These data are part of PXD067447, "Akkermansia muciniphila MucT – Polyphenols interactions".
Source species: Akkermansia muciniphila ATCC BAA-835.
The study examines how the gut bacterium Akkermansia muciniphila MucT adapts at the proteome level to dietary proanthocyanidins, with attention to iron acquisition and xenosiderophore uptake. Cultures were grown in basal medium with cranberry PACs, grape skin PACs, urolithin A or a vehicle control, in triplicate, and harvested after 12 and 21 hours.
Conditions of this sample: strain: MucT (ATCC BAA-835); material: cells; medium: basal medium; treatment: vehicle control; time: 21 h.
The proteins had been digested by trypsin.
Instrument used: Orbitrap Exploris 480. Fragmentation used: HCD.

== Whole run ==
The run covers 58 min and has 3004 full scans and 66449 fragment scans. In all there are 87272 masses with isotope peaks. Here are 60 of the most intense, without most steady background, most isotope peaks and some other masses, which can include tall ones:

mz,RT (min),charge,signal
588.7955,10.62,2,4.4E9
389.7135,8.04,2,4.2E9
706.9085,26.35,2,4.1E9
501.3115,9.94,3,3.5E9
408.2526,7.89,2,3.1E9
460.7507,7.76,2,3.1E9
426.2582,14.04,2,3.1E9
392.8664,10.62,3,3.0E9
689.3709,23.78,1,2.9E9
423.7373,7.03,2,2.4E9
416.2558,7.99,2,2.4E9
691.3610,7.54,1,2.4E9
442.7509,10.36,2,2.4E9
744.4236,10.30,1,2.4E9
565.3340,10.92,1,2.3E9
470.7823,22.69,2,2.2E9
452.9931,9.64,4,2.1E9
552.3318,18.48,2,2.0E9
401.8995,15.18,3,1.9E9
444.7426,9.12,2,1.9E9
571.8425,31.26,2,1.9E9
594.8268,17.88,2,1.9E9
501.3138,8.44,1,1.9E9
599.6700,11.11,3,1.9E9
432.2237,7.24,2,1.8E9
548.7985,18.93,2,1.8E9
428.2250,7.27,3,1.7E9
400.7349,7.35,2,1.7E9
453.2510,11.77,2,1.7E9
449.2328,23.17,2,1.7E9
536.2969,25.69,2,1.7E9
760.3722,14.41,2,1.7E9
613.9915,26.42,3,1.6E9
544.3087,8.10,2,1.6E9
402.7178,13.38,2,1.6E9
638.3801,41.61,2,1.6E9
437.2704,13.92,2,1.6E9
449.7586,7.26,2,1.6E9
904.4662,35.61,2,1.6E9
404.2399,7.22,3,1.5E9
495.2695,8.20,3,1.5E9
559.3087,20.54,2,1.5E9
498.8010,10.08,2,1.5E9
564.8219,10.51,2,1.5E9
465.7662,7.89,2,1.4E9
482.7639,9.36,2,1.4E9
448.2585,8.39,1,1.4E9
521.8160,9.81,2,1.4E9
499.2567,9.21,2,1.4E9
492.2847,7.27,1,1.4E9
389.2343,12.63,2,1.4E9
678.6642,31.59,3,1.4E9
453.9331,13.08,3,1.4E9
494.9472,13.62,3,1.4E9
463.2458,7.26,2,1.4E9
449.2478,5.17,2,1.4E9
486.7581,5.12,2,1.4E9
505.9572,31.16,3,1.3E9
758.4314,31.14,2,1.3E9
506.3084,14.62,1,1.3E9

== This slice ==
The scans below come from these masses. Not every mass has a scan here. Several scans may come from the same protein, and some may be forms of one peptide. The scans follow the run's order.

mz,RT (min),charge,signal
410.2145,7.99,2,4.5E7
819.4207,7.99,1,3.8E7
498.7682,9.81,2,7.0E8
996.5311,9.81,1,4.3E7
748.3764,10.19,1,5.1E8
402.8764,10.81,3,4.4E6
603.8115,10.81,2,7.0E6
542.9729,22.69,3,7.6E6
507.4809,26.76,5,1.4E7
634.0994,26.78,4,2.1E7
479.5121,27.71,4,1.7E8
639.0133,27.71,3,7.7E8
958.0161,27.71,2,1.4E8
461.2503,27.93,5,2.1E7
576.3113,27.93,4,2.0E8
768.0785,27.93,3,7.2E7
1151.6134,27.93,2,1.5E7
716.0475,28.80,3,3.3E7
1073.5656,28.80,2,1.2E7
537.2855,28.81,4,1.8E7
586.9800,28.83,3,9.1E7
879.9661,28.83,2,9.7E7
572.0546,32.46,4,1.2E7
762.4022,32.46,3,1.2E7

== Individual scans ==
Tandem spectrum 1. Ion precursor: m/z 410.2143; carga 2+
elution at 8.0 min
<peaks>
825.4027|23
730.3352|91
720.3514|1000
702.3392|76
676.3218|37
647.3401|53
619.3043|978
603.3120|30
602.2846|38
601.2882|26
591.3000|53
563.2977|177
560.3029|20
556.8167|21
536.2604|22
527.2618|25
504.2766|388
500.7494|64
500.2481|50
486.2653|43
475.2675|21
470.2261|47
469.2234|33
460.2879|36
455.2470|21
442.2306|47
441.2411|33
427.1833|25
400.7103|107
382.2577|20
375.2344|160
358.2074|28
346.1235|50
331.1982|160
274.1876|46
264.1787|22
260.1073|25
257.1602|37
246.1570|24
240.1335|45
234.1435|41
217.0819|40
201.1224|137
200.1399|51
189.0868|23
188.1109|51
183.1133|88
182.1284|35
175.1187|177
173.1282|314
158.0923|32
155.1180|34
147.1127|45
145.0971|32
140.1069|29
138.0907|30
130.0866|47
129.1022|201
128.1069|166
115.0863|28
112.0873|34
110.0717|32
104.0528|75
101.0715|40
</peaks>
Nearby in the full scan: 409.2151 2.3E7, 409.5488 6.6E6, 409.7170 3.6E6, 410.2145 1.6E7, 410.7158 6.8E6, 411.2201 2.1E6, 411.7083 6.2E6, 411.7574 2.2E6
Candidates:
* VTDETVR (very high, 98%)
Annotation: {"175.1187": "y1", "274.1876": "y2", "375.2344": "y3", "504.2766": "y4", "619.3043": "y5", "720.3514": "y6", "201.1224": "b2", "158.0923": "y1-NH3", "257.1602": "y2-NH3", "358.2074": "y3-NH3", "486.2653": "y4-H2O", "601.2882": "y5-H2O", "702.3392": "y6-H2O", "183.1133": "b2-H2O", "427.1833": "b4-H2O", "173.1282": "a2", "189.0868": "internal-TD-CO", "217.0819": "internal-TD", "346.1235": "internal-TDE", "112.0873": "imm. R-NH3"}

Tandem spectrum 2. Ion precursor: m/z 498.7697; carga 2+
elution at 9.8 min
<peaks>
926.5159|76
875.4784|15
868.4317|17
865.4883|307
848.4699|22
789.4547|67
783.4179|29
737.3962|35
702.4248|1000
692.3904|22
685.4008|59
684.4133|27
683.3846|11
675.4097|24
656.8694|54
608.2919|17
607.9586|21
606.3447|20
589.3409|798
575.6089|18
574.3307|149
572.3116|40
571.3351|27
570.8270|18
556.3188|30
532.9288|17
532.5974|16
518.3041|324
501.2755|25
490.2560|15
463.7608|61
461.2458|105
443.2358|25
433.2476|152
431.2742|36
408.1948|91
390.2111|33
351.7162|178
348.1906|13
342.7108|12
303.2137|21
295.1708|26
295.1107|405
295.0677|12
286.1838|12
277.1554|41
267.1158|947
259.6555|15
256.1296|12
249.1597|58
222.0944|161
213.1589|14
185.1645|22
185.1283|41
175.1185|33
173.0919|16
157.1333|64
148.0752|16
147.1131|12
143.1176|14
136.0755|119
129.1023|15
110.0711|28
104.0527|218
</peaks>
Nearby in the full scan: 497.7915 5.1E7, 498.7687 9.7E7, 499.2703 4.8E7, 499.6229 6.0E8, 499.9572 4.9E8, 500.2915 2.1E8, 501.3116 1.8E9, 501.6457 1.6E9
Candidates:
* MYLASQRK (very high, 99%)
Annotation: {"147.1131": "y1", "303.2137": "y2", "431.2742": "y3", "518.3041": "y4", "259.6555": "y4^2", "589.3409": "y5", "295.1708": "y5^2", "702.4248": "y6", "351.7162": "y6^2", "865.4883": "y7", "433.2476": "y7^2", "295.1107": "b2", "408.1948": "b3", "129.1023": "y1-H2O", "286.1838": "y2-NH3", "501.2755": "y4-NH3", "571.3351": "y5-H2O", "572.3116": "y5-NH3", "684.4133": "y6-H2O", "685.4008": "y6-NH3", "342.7108": "y6-H2O^2", "848.4699": "y7-NH3", "267.1158": "a2", "490.2560": "prec-NH3^2", "157.1333": "internal-LA-CO", "185.1283": "internal-LA", "249.1597": "internal-YL-CO", "277.1554": "internal-YL", "348.1906": "internal-YLA", "443.2358": "internal-ASQR", "104.0527": "imm. M", "136.0755": "imm. Y"}

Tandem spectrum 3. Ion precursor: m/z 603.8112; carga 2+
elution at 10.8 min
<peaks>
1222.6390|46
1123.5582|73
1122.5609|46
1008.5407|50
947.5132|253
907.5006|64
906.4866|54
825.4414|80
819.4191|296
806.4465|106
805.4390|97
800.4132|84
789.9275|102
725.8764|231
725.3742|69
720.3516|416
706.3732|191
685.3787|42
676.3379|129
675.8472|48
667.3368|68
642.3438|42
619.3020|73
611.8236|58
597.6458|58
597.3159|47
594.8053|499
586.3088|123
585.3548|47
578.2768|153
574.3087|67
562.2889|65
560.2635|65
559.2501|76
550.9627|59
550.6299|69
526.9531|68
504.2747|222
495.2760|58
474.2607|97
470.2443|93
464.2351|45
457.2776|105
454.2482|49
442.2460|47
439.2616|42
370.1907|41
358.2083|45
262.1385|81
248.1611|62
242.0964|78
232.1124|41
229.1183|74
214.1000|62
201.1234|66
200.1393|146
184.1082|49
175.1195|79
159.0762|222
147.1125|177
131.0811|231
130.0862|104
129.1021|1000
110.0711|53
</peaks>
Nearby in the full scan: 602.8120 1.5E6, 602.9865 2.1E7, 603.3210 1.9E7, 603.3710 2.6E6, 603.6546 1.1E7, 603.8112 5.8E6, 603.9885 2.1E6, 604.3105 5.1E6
Against scan 1, this peptide measures about 387.19 Da heavier. The peaks in common include that scan's y1, y4, y5 and y6.
Candidates:
* QMKVTDETVR (very high, 99%)
Annotation: {"175.1195": "y1", "504.2747": "y4", "619.3020": "y5", "720.3516": "y6", "819.4191": "y7", "947.5132": "y8", "474.2607": "y8^2", "358.2083": "y3-NH3", "242.0964": "b2-H2O", "370.1907": "b3-H2O", "470.2443": "b4-NH3", "232.1124": "a2", "594.8053": "prec-H2O^2"}
Likely also present: SAAKVEVDTTVKNTTDK, charge 3, m/z 602.99; its peaks: y1 147.1125, b2 159.0762, y2 262.1385, b5 457.2776, y4 464.2351, y5 578.2768, y6 706.3732, b8 800.4132, y7 805.4390, y8 906.4866, y10 1122.5609

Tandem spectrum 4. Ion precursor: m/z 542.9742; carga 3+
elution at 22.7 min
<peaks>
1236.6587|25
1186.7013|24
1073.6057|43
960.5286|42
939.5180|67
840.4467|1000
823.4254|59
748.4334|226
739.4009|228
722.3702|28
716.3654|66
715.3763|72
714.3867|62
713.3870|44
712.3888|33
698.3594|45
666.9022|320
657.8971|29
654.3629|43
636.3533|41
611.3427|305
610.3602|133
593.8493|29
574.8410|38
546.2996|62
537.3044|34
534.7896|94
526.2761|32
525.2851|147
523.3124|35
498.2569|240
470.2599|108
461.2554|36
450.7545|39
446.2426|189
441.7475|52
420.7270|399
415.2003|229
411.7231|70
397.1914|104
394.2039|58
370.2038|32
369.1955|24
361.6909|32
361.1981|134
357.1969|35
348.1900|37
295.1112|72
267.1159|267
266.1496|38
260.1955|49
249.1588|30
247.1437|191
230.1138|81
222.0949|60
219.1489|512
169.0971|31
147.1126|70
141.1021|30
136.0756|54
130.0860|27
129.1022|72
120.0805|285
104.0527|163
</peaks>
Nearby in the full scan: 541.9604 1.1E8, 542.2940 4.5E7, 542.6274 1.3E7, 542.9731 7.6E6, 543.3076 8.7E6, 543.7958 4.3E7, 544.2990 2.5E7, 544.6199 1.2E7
Compared with scan 2, this peptide measures about 630.38 Da heavier. The peaks in common include scan 2's b2 and y1. Shifted by that mass, divided by the ion's charge: scan 2's y4^2 to 574.8410 (y9^2 here), y5^2 to 610.3602 (y10^2 here), y6^2 to 666.9022 (y11^2 here), y7^2 to 748.4334 (y12^2 here).
Candidates:
* MYLASQRKEFILK (very high, 99%)
Annotation: {"147.1126": "y1", "260.1955": "y2", "574.8410": "y9^2", "610.3602": "y10^2", "666.9022": "y11^2", "748.4334": "y12^2", "295.1112": "b2", "129.1022": "y1-H2O", "130.0860": "y1-NH3", "657.8971": "y11-H2O^2", "267.1159": "a2", "104.0527": "imm. M", "120.0805": "imm. F", "136.0756": "imm. Y"}
Likely also present: FVTQLHRW, charge 2, m/z 543.80; its peaks: b2 247.1437, b3 348.1900, y2 361.1981, y3 498.2569, y4 611.3427, y5 739.4009, y6 840.4467, y7 939.5180

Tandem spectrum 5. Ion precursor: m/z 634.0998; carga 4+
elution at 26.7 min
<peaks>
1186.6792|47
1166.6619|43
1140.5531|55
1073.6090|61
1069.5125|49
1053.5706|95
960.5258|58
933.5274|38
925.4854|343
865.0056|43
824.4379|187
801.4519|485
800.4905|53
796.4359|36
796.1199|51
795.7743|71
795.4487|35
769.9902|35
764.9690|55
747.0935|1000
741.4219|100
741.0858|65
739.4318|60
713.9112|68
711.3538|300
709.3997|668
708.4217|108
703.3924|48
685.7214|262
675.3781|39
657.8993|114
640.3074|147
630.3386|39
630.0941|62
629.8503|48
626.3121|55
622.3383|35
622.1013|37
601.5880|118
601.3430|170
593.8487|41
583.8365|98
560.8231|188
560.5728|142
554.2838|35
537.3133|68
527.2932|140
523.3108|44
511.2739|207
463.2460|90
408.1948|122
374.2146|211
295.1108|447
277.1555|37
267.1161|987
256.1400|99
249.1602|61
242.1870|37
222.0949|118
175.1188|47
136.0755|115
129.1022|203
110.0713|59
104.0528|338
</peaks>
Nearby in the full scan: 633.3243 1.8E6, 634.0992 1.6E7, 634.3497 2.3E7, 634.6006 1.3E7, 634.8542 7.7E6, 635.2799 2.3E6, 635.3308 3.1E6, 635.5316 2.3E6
Compared with scan 4, this peptide measures about 906.47 Da heavier. Shared peaks include scan 4's b2. Moved by the same mass: that scan's y1 to 1053.5706 (y10 here), y2 to 1166.6619 (y11 here).
Candidates:
* MYLASQRKEFILKTLAEHGAAR (very high, 99%)
Annotation: {"175.1188": "y1", "374.2146": "y4", "511.2739": "y5", "256.1400": "y5^2", "711.3538": "y7", "824.4379": "y8", "925.4854": "y9", "463.2460": "y9^2", "1053.5706": "y10", "527.2932": "y10^2", "1166.6619": "y11", "583.8365": "y11^2", "713.9112": "y13^2", "685.7214": "y18^3", "709.3997": "y19^3", "747.0935": "y20^3", "560.5728": "y20^4", "801.4519": "y21^3", "295.1108": "b2", "408.1948": "b3", "554.2838": "b9^2", "796.4359": "b13-NH3^2", "267.1161": "a2", "242.1870": "internal-LK", "249.1602": "internal-YL-CO", "277.1555": "internal-YL", "104.0528": "imm. M", "110.0713": "imm. H", "136.0755": "imm. Y", "560.8231": "y20^4 M+1"}

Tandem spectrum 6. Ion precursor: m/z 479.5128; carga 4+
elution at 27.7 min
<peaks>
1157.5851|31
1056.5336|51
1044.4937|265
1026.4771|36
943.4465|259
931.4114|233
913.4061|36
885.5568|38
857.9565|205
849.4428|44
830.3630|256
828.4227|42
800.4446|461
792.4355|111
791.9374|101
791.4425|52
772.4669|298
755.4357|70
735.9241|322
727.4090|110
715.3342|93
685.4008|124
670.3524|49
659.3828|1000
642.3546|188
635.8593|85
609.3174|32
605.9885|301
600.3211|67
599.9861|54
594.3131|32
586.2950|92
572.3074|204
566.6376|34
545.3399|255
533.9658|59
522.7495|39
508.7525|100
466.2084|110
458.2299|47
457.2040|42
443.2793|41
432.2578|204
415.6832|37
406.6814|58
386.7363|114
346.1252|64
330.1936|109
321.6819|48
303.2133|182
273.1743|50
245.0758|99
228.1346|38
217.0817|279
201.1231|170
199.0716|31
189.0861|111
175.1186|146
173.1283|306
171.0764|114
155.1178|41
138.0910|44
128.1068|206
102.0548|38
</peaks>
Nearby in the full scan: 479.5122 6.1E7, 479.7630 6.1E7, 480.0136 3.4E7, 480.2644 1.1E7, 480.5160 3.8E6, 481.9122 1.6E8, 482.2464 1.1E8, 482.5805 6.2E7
Candidates:
* VTDETVRNDLINLEKR (very high, 99%)
Annotation: {"175.1186": "y1", "303.2133": "y2", "432.2578": "y3", "545.3399": "y4", "273.1743": "y4^2", "659.3828": "y5", "330.1936": "y5^2", "772.4669": "y6", "386.7363": "y6^2", "885.5568": "y7", "443.2793": "y7^2", "635.8593": "y10^2", "685.4008": "y11^2", "735.9241": "y12^2", "800.4446": "y13^2", "533.9658": "y13^3", "857.9565": "y14^2", "572.3074": "y14^3", "605.9885": "y15^3", "201.1231": "b2", "458.2299": "b8^2", "642.3546": "y5-NH3", "321.6819": "y5-NH3^2", "755.4357": "y6-NH3", "727.4090": "y12-NH3^2", "791.4425": "y13-H2O^2", "791.9374": "y13-NH3^2", "849.4428": "y14-NH3^2", "173.1283": "a2", "189.0861": "internal-TD-CO", "199.0716": "internal-TD-H2O", "217.0817": "internal-TD", "228.1346": "internal-IN", "245.0758": "internal-DE", "346.1252": "internal-TDE", "102.0548": "imm. E", "792.4355": "y13-NH3^2 M+1"}

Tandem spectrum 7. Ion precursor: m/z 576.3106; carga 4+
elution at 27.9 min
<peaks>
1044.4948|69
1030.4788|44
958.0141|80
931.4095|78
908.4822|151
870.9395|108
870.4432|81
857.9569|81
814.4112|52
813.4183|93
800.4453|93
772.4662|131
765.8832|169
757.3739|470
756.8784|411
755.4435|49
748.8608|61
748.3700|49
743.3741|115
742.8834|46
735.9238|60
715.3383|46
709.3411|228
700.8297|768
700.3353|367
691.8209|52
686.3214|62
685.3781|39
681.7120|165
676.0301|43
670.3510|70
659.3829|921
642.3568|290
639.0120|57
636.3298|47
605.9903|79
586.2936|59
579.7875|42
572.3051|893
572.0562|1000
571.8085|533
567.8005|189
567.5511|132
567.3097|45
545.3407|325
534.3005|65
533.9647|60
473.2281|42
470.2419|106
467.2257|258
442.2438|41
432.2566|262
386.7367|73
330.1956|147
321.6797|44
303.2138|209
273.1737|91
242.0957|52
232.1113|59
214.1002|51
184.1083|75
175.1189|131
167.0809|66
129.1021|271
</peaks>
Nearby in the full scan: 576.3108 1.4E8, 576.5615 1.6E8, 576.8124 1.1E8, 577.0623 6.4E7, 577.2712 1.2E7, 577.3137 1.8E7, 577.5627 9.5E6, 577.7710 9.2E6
Relative to scan 6, this peptide measures about 387.19 Da heavier. Recurring here: that scan's y6, y6^2, y12^2, y13^2, y13^3, y14^2, y14^3 and y15^3.
Candidates:
* QMKVTDETVRNDLINLEKR (very high, 99%)
Annotation: {"175.1189": "y1", "303.2138": "y2", "432.2566": "y3", "545.3407": "y4", "273.1737": "y4^2", "659.3829": "y5", "330.1956": "y5^2", "772.4662": "y6", "386.7367": "y6^2", "735.9238": "y12^2", "800.4453": "y13^2", "533.9647": "y13^3", "857.9569": "y14^2", "572.3051": "y14^3", "908.4822": "y15^2", "605.9903": "y15^3", "958.0141": "y16^2", "639.0120": "y16^3", "681.7120": "y17^3", "467.2257": "b8^2", "709.3411": "b12^2", "473.2281": "b12^3", "765.8832": "b13^2", "642.3568": "y5-NH3", "321.6797": "y5-NH3^2", "755.4435": "y6-NH3", "242.0957": "b2-H2O", "470.2419": "b4-NH3", "686.3214": "b6-NH3", "586.2936": "b10-NH3^2", "700.3353": "b12-H2O^2", "700.8297": "b12-NH3^2", "756.8784": "b13-H2O^2", "757.3739": "b13-NH3^2", "813.4183": "b14-H2O^2", "870.4432": "b15-H2O^2", "870.9395": "b15-NH3^2", "232.1113": "a2", "571.8085": "prec-H2O^4", "572.0562": "prec-NH3^4", "534.3005": "y13^3 M+1"}

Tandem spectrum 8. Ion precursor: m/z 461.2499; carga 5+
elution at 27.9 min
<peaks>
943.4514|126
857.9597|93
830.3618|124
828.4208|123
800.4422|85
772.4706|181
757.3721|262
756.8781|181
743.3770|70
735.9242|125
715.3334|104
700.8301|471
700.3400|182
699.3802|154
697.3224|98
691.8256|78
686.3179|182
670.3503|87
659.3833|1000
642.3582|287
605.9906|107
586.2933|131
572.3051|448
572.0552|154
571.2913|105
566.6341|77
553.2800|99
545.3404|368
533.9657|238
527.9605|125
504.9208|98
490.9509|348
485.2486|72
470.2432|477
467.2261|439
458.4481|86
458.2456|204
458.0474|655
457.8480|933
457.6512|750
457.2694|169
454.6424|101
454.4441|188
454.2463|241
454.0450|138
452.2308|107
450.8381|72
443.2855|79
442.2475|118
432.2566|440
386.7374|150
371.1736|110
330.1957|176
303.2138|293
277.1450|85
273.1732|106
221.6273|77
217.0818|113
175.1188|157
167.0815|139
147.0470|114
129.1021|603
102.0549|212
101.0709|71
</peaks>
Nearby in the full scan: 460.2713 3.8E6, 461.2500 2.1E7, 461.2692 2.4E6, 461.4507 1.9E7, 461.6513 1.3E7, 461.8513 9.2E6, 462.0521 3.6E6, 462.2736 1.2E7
Same neutral mass as scan 7, in a different charge state and at about the same time. Shared peaks include scan 7's y6, y6^2, y12^2, y13^2, y13^3, y14^2, y14^3 and y15^3.
Candidates:
* QMKVTDETVRNDLINLEKR (very high, 99%)
Annotation: {"175.1188": "y1", "303.2138": "y2", "432.2566": "y3", "545.3404": "y4", "273.1732": "y4^2", "659.3833": "y5", "330.1957": "y5^2", "772.4706": "y6", "386.7374": "y6^2", "457.2694": "y11^3", "735.9242": "y12^2", "490.9509": "y12^3", "800.4422": "y13^2", "533.9657": "y13^3", "857.9597": "y14^2", "572.3051": "y14^3", "605.9906": "y15^3", "467.2261": "b8^2", "642.3582": "y5-NH3", "371.1736": "b3-NH3", "470.2432": "b4-NH3", "571.2913": "b5-NH3", "686.3179": "b6-NH3", "586.2933": "b10-NH3^2", "700.3400": "b12-H2O^2", "700.8301": "b12-NH3^2", "756.8781": "b13-H2O^2", "757.3721": "b13-NH3^2", "101.0709": "a1", "457.6512": "prec-H2O^5", "457.8480": "prec-NH3^5", "217.0818": "internal-TD", "485.2486": "internal-VRND", "102.0549": "imm. E", "458.0474": "prec-NH3^5 M+1", "458.2456": "prec-NH3^5 M+2", "458.4481": "prec-NH3^5 M+3"}

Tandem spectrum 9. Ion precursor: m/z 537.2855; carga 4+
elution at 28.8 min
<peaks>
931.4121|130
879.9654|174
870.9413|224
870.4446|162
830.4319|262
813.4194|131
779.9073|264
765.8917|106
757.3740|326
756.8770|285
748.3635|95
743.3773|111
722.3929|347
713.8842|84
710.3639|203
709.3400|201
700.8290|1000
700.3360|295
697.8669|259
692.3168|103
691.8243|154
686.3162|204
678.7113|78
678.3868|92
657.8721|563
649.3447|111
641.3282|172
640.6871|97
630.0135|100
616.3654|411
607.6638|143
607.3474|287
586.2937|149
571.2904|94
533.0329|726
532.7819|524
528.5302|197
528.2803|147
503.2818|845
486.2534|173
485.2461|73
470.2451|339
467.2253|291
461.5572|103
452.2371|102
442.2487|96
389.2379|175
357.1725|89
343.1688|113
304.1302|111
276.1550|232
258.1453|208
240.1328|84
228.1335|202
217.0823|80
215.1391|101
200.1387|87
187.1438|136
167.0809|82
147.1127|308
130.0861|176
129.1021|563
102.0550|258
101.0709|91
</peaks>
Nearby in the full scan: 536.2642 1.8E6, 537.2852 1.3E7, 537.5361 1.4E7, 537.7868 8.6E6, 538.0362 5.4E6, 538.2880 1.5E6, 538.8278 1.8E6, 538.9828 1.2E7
Relative to scan 8, the neutral mass is about 156.10 Da lighter. Shared peaks include that scan's b8^2. Shifted by that mass: that scan's y2 to 147.1127 (y1 here), y3 to 276.1550 (y2 here), y4 to 389.2379 (y3 here), y5 to 503.2818 (y4 here), y6 to 616.3654 (y5 here).
Candidates:
* QMKVTDETVRNDLINLEK (very high, 99%)
Annotation: {"147.1127": "y1", "276.1550": "y2", "389.2379": "y3", "503.2818": "y4", "616.3654": "y5", "607.3474": "y10^2", "657.8721": "y11^2", "722.3929": "y12^2", "779.9073": "y13^2", "830.4319": "y14^2", "879.9654": "y15^2", "467.2253": "b8^2", "709.3400": "b12^2", "129.1021": "y1-H2O", "130.0861": "y1-NH3", "258.1453": "y2-H2O", "486.2534": "y4-NH3", "713.8842": "y12-NH3^2", "470.2451": "b4-NH3", "571.2904": "b5-NH3", "686.3162": "b6-NH3", "343.1688": "b6-H2O^2", "586.2937": "b10-NH3^2", "700.3360": "b12-H2O^2", "700.8290": "b12-NH3^2", "756.8770": "b13-H2O^2", "757.3740": "b13-NH3^2", "813.4194": "b14-H2O^2", "870.4446": "b15-H2O^2", "101.0709": "a1", "532.7819": "prec-H2O^4", "533.0329": "prec-NH3^4", "200.1387": "internal-IN-CO", "217.0823": "internal-TD", "228.1335": "internal-IN", "485.2461": "internal-VRND", "102.0550": "imm. E", "870.9413": "b15-H2O^2 M+1"}

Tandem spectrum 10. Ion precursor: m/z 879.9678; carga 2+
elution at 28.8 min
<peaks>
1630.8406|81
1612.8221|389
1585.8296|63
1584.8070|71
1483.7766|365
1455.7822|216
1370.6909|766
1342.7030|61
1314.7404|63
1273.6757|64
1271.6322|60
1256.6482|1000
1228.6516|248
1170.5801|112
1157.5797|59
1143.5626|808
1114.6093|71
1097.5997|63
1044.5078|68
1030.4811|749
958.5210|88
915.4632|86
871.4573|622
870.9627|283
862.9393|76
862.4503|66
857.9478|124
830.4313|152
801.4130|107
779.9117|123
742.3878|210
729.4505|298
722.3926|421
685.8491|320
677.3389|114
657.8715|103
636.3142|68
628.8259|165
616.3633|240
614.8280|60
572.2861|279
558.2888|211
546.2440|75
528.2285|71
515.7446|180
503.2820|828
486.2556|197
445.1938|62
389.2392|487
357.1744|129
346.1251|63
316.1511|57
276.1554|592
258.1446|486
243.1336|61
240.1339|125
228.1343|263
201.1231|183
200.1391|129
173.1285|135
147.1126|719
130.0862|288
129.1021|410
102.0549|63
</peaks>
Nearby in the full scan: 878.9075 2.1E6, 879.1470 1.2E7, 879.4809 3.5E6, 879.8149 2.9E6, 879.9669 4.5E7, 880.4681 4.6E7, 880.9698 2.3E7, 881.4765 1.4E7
Relative to scan 6, this peptide measures about 156.10 Da lighter. Recurring here: scan 6's b2. Moved by the same mass: scan 6's y2 to 147.1126 (y1 here), y3 to 276.1554 (y2 here), y4 to 389.2392 (y3 here), y5 to 503.2820 (y4 here), y6 to 616.3633 (y5 here).
Candidates:
* VTDETVRNDLINLEK (very high, 99%)
Annotation: {"147.1126": "y1", "276.1554": "y2", "389.2392": "y3", "503.2820": "y4", "616.3633": "y5", "729.4505": "y6", "958.5210": "y8", "1314.7404": "y11", "657.8715": "y11^2", "722.3926": "y12^2", "779.9117": "y13^2", "830.4313": "y14^2", "201.1231": "b2", "316.1511": "b3", "445.1938": "b4", "546.2440": "b5", "801.4130": "b7", "1030.4811": "b9", "515.7446": "b9^2", "1143.5626": "b10", "572.2861": "b10^2", "1256.6482": "b11", "628.8259": "b11^2", "1370.6909": "b12", "685.8491": "b12^2", "1483.7766": "b13", "742.3878": "b13^2", "1612.8221": "b14", "129.1021": "y1-H2O", "130.0862": "y1-NH3", "258.1446": "y2-H2O", "486.2556": "y4-NH3", "1097.5997": "y9-NH3", "528.2285": "b5-H2O", "677.3389": "b12-NH3^2", "173.1285": "a2", "1228.6516": "a11", "1342.7030": "a12", "1455.7822": "a13", "870.9627": "prec-H2O^2", "871.4573": "prec-NH3^2", "200.1391": "internal-IN-CO", "228.1343": "internal-IN", "243.1336": "internal-LE", "346.1251": "internal-TDE", "357.1744": "internal-NLE", "102.0549": "imm. E"}

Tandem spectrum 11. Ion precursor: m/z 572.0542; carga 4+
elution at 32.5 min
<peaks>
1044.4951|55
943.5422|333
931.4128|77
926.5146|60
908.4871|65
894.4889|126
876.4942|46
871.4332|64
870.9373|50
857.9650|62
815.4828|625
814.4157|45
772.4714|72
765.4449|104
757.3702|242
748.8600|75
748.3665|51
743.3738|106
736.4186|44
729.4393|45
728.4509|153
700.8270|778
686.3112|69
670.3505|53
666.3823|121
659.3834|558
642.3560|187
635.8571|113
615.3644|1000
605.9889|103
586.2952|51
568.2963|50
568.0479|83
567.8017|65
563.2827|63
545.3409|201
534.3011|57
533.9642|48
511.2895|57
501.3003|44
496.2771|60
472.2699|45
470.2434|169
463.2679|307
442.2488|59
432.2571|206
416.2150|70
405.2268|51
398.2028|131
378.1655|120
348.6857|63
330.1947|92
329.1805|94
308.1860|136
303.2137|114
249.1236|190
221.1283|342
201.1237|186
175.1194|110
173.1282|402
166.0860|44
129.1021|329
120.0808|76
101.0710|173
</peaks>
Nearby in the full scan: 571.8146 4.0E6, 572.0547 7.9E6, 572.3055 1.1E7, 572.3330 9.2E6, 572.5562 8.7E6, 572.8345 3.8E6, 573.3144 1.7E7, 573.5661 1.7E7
Compared with scan 8, the neutral mass is about 17.03 Da lighter. Shared peaks include that scan's y3, y4, y5, y5^2, y6, y13^3, y14^2 and y15^3.
Candidates:
* [Gln->pyro-Glu]-QMKVTDETVRNDLINLEKR (very high, 99%)
Annotation: {"175.1194": "y1", "303.2137": "y2", "432.2571": "y3", "545.3409": "y4", "659.3834": "y5", "330.1947": "y5^2", "772.4714": "y6", "635.8571": "y10^2", "533.9642": "y13^3", "857.9650": "y14^2", "908.4871": "y15^2", "605.9889": "y15^3", "470.2434": "b4", "686.3112": "b6", "586.2952": "b10^2", "700.8270": "b12^2", "757.3702": "b13^2", "870.9373": "b15^2", "642.3560": "y5-NH3", "748.3665": "b13-H2O^2", "748.8600": "b13-NH3^2", "442.2488": "a4", "567.8017": "prec-NH3^4", "101.0710": "imm. Q", "534.3011": "y13^3 M+1", "568.0479": "prec-NH3^4 M+1", "568.2963": "prec-NH3^4 M+2", "871.4332": "b15^2 M+1"}
Likely also present: SLQSLPLMVR, charge 2, m/z 572.33; its peaks: b2 201.1237, b3 329.1805, y3 405.2268, b4 416.2150, y5 615.3644, y6 728.4509, y7 815.4828, y8 943.5422

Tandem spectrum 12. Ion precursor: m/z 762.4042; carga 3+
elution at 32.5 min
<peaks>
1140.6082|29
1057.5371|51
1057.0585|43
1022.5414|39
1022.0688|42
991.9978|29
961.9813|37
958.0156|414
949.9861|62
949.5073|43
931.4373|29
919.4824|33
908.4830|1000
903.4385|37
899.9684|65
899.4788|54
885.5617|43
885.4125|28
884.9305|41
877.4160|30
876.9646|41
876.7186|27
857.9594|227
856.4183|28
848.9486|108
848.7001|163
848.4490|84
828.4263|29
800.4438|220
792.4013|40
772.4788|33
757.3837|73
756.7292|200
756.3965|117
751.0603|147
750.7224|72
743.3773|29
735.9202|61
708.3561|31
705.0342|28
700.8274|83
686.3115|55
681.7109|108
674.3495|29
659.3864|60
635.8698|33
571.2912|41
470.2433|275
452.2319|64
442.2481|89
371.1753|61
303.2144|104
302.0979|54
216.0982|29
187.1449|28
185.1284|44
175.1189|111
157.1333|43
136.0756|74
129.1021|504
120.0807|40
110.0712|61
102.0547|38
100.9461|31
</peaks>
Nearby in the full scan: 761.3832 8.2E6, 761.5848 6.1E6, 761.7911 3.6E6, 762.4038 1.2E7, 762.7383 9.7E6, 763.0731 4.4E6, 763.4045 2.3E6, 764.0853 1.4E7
The same neutral mass as scan 11, in a different charge state and at about the same time. The peaks in common include that scan's b6, b12^2, y1, y2, y5, y10^2, y14^2 and y15^2.
Candidates:
* [Gln->pyro-Glu]-QMKVTDETVRNDLINLEKR (very high, 99%)
Annotation: {"175.1189": "y1", "303.2144": "y2", "659.3864": "y5", "885.5617": "y7", "635.8698": "y10^2", "735.9202": "y12^2", "800.4438": "y13^2", "857.9594": "y14^2", "908.4830": "y15^2", "958.0156": "y16^2", "1022.0688": "y17^2", "681.7109": "y17^3", "371.1753": "b3", "470.2433": "b4", "571.2912": "b5", "686.3115": "b6", "700.8274": "b12^2", "991.9978": "b17^2", "848.9486": "y14-H2O^2", "899.4788": "y15-H2O^2", "899.9684": "y15-NH3^2", "949.5073": "y16-NH3^2", "452.2319": "b4-H2O", "442.2481": "a4", "756.3965": "prec-H2O^3", "756.7292": "prec-NH3^3", "102.0547": "imm. E"}

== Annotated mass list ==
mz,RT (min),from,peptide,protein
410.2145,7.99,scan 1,VTDETVR,"Transcriptional regulator, DeoR family (B2UNT6)"
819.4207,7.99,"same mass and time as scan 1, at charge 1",VTDETVR,"Transcriptional regulator, DeoR family (B2UNT6)"
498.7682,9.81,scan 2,MYLASQRK,"Transcriptional regulator, DeoR family (B2UNT6)"
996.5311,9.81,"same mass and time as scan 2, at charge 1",MYLASQRK,"Transcriptional regulator, DeoR family (B2UNT6)"
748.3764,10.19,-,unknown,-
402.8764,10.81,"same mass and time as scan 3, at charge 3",QMKVTDETVR,"Transcriptional regulator, DeoR family (B2UNT6)"
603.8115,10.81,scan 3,QMKVTDETVR,"Transcriptional regulator, DeoR family (B2UNT6)"
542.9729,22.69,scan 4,MYLASQRKEFILK,"Transcriptional regulator, DeoR family (B2UNT6)"
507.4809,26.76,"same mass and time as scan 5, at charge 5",MYLASQRKEFILKTLAEHGAAR,"Transcriptional regulator, DeoR family (B2UNT6)"
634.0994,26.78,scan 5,MYLASQRKEFILKTLAEHGAAR,"Transcriptional regulator, DeoR family (B2UNT6)"
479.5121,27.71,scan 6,VTDETVRNDLINLEKR,"Transcriptional regulator, DeoR family (B2UNT6)"
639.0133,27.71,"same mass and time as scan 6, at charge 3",VTDETVRNDLINLEKR,"Transcriptional regulator, DeoR family (B2UNT6)"
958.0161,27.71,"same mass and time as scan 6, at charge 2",VTDETVRNDLINLEKR,"Transcriptional regulator, DeoR family (B2UNT6)"
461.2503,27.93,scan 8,QMKVTDETVRNDLINLEKR,"Transcriptional regulator, DeoR family (B2UNT6)"
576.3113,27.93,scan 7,QMKVTDETVRNDLINLEKR,"Transcriptional regulator, DeoR family (B2UNT6)"
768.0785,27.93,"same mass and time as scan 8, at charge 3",QMKVTDETVRNDLINLEKR,"Transcriptional regulator, DeoR family (B2UNT6)"
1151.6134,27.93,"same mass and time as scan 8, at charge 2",QMKVTDETVRNDLINLEKR,"Transcriptional regulator, DeoR family (B2UNT6)"
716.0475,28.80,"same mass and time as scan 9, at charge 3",QMKVTDETVRNDLINLEK,"Transcriptional regulator, DeoR family (B2UNT6)"
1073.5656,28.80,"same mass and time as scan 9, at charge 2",QMKVTDETVRNDLINLEK,"Transcriptional regulator, DeoR family (B2UNT6)"
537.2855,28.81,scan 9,QMKVTDETVRNDLINLEK,"Transcriptional regulator, DeoR family (B2UNT6)"
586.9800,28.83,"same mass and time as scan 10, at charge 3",VTDETVRNDLINLEK,"Transcriptional regulator, DeoR family (B2UNT6)"
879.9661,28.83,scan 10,VTDETVRNDLINLEK,"Transcriptional regulator, DeoR family (B2UNT6)"
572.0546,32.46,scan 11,[Gln->pyro-Glu]-QMKVTDETVRNDLINLEKR,"Transcriptional regulator, DeoR family (B2UNT6)"
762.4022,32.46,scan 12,[Gln->pyro-Glu]-QMKVTDETVRNDLINLEKR,"Transcriptional regulator, DeoR family (B2UNT6)"

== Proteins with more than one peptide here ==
- Scans 1, 2, 3, 4, 5, 6, 7, 8, 9, 10, 11 and 12: 9 peptides of Transcriptional regulator, DeoR family (Amuc_0468, B2UNT6). These scans cover residues 1-22 and 29-47 of its 249 residues.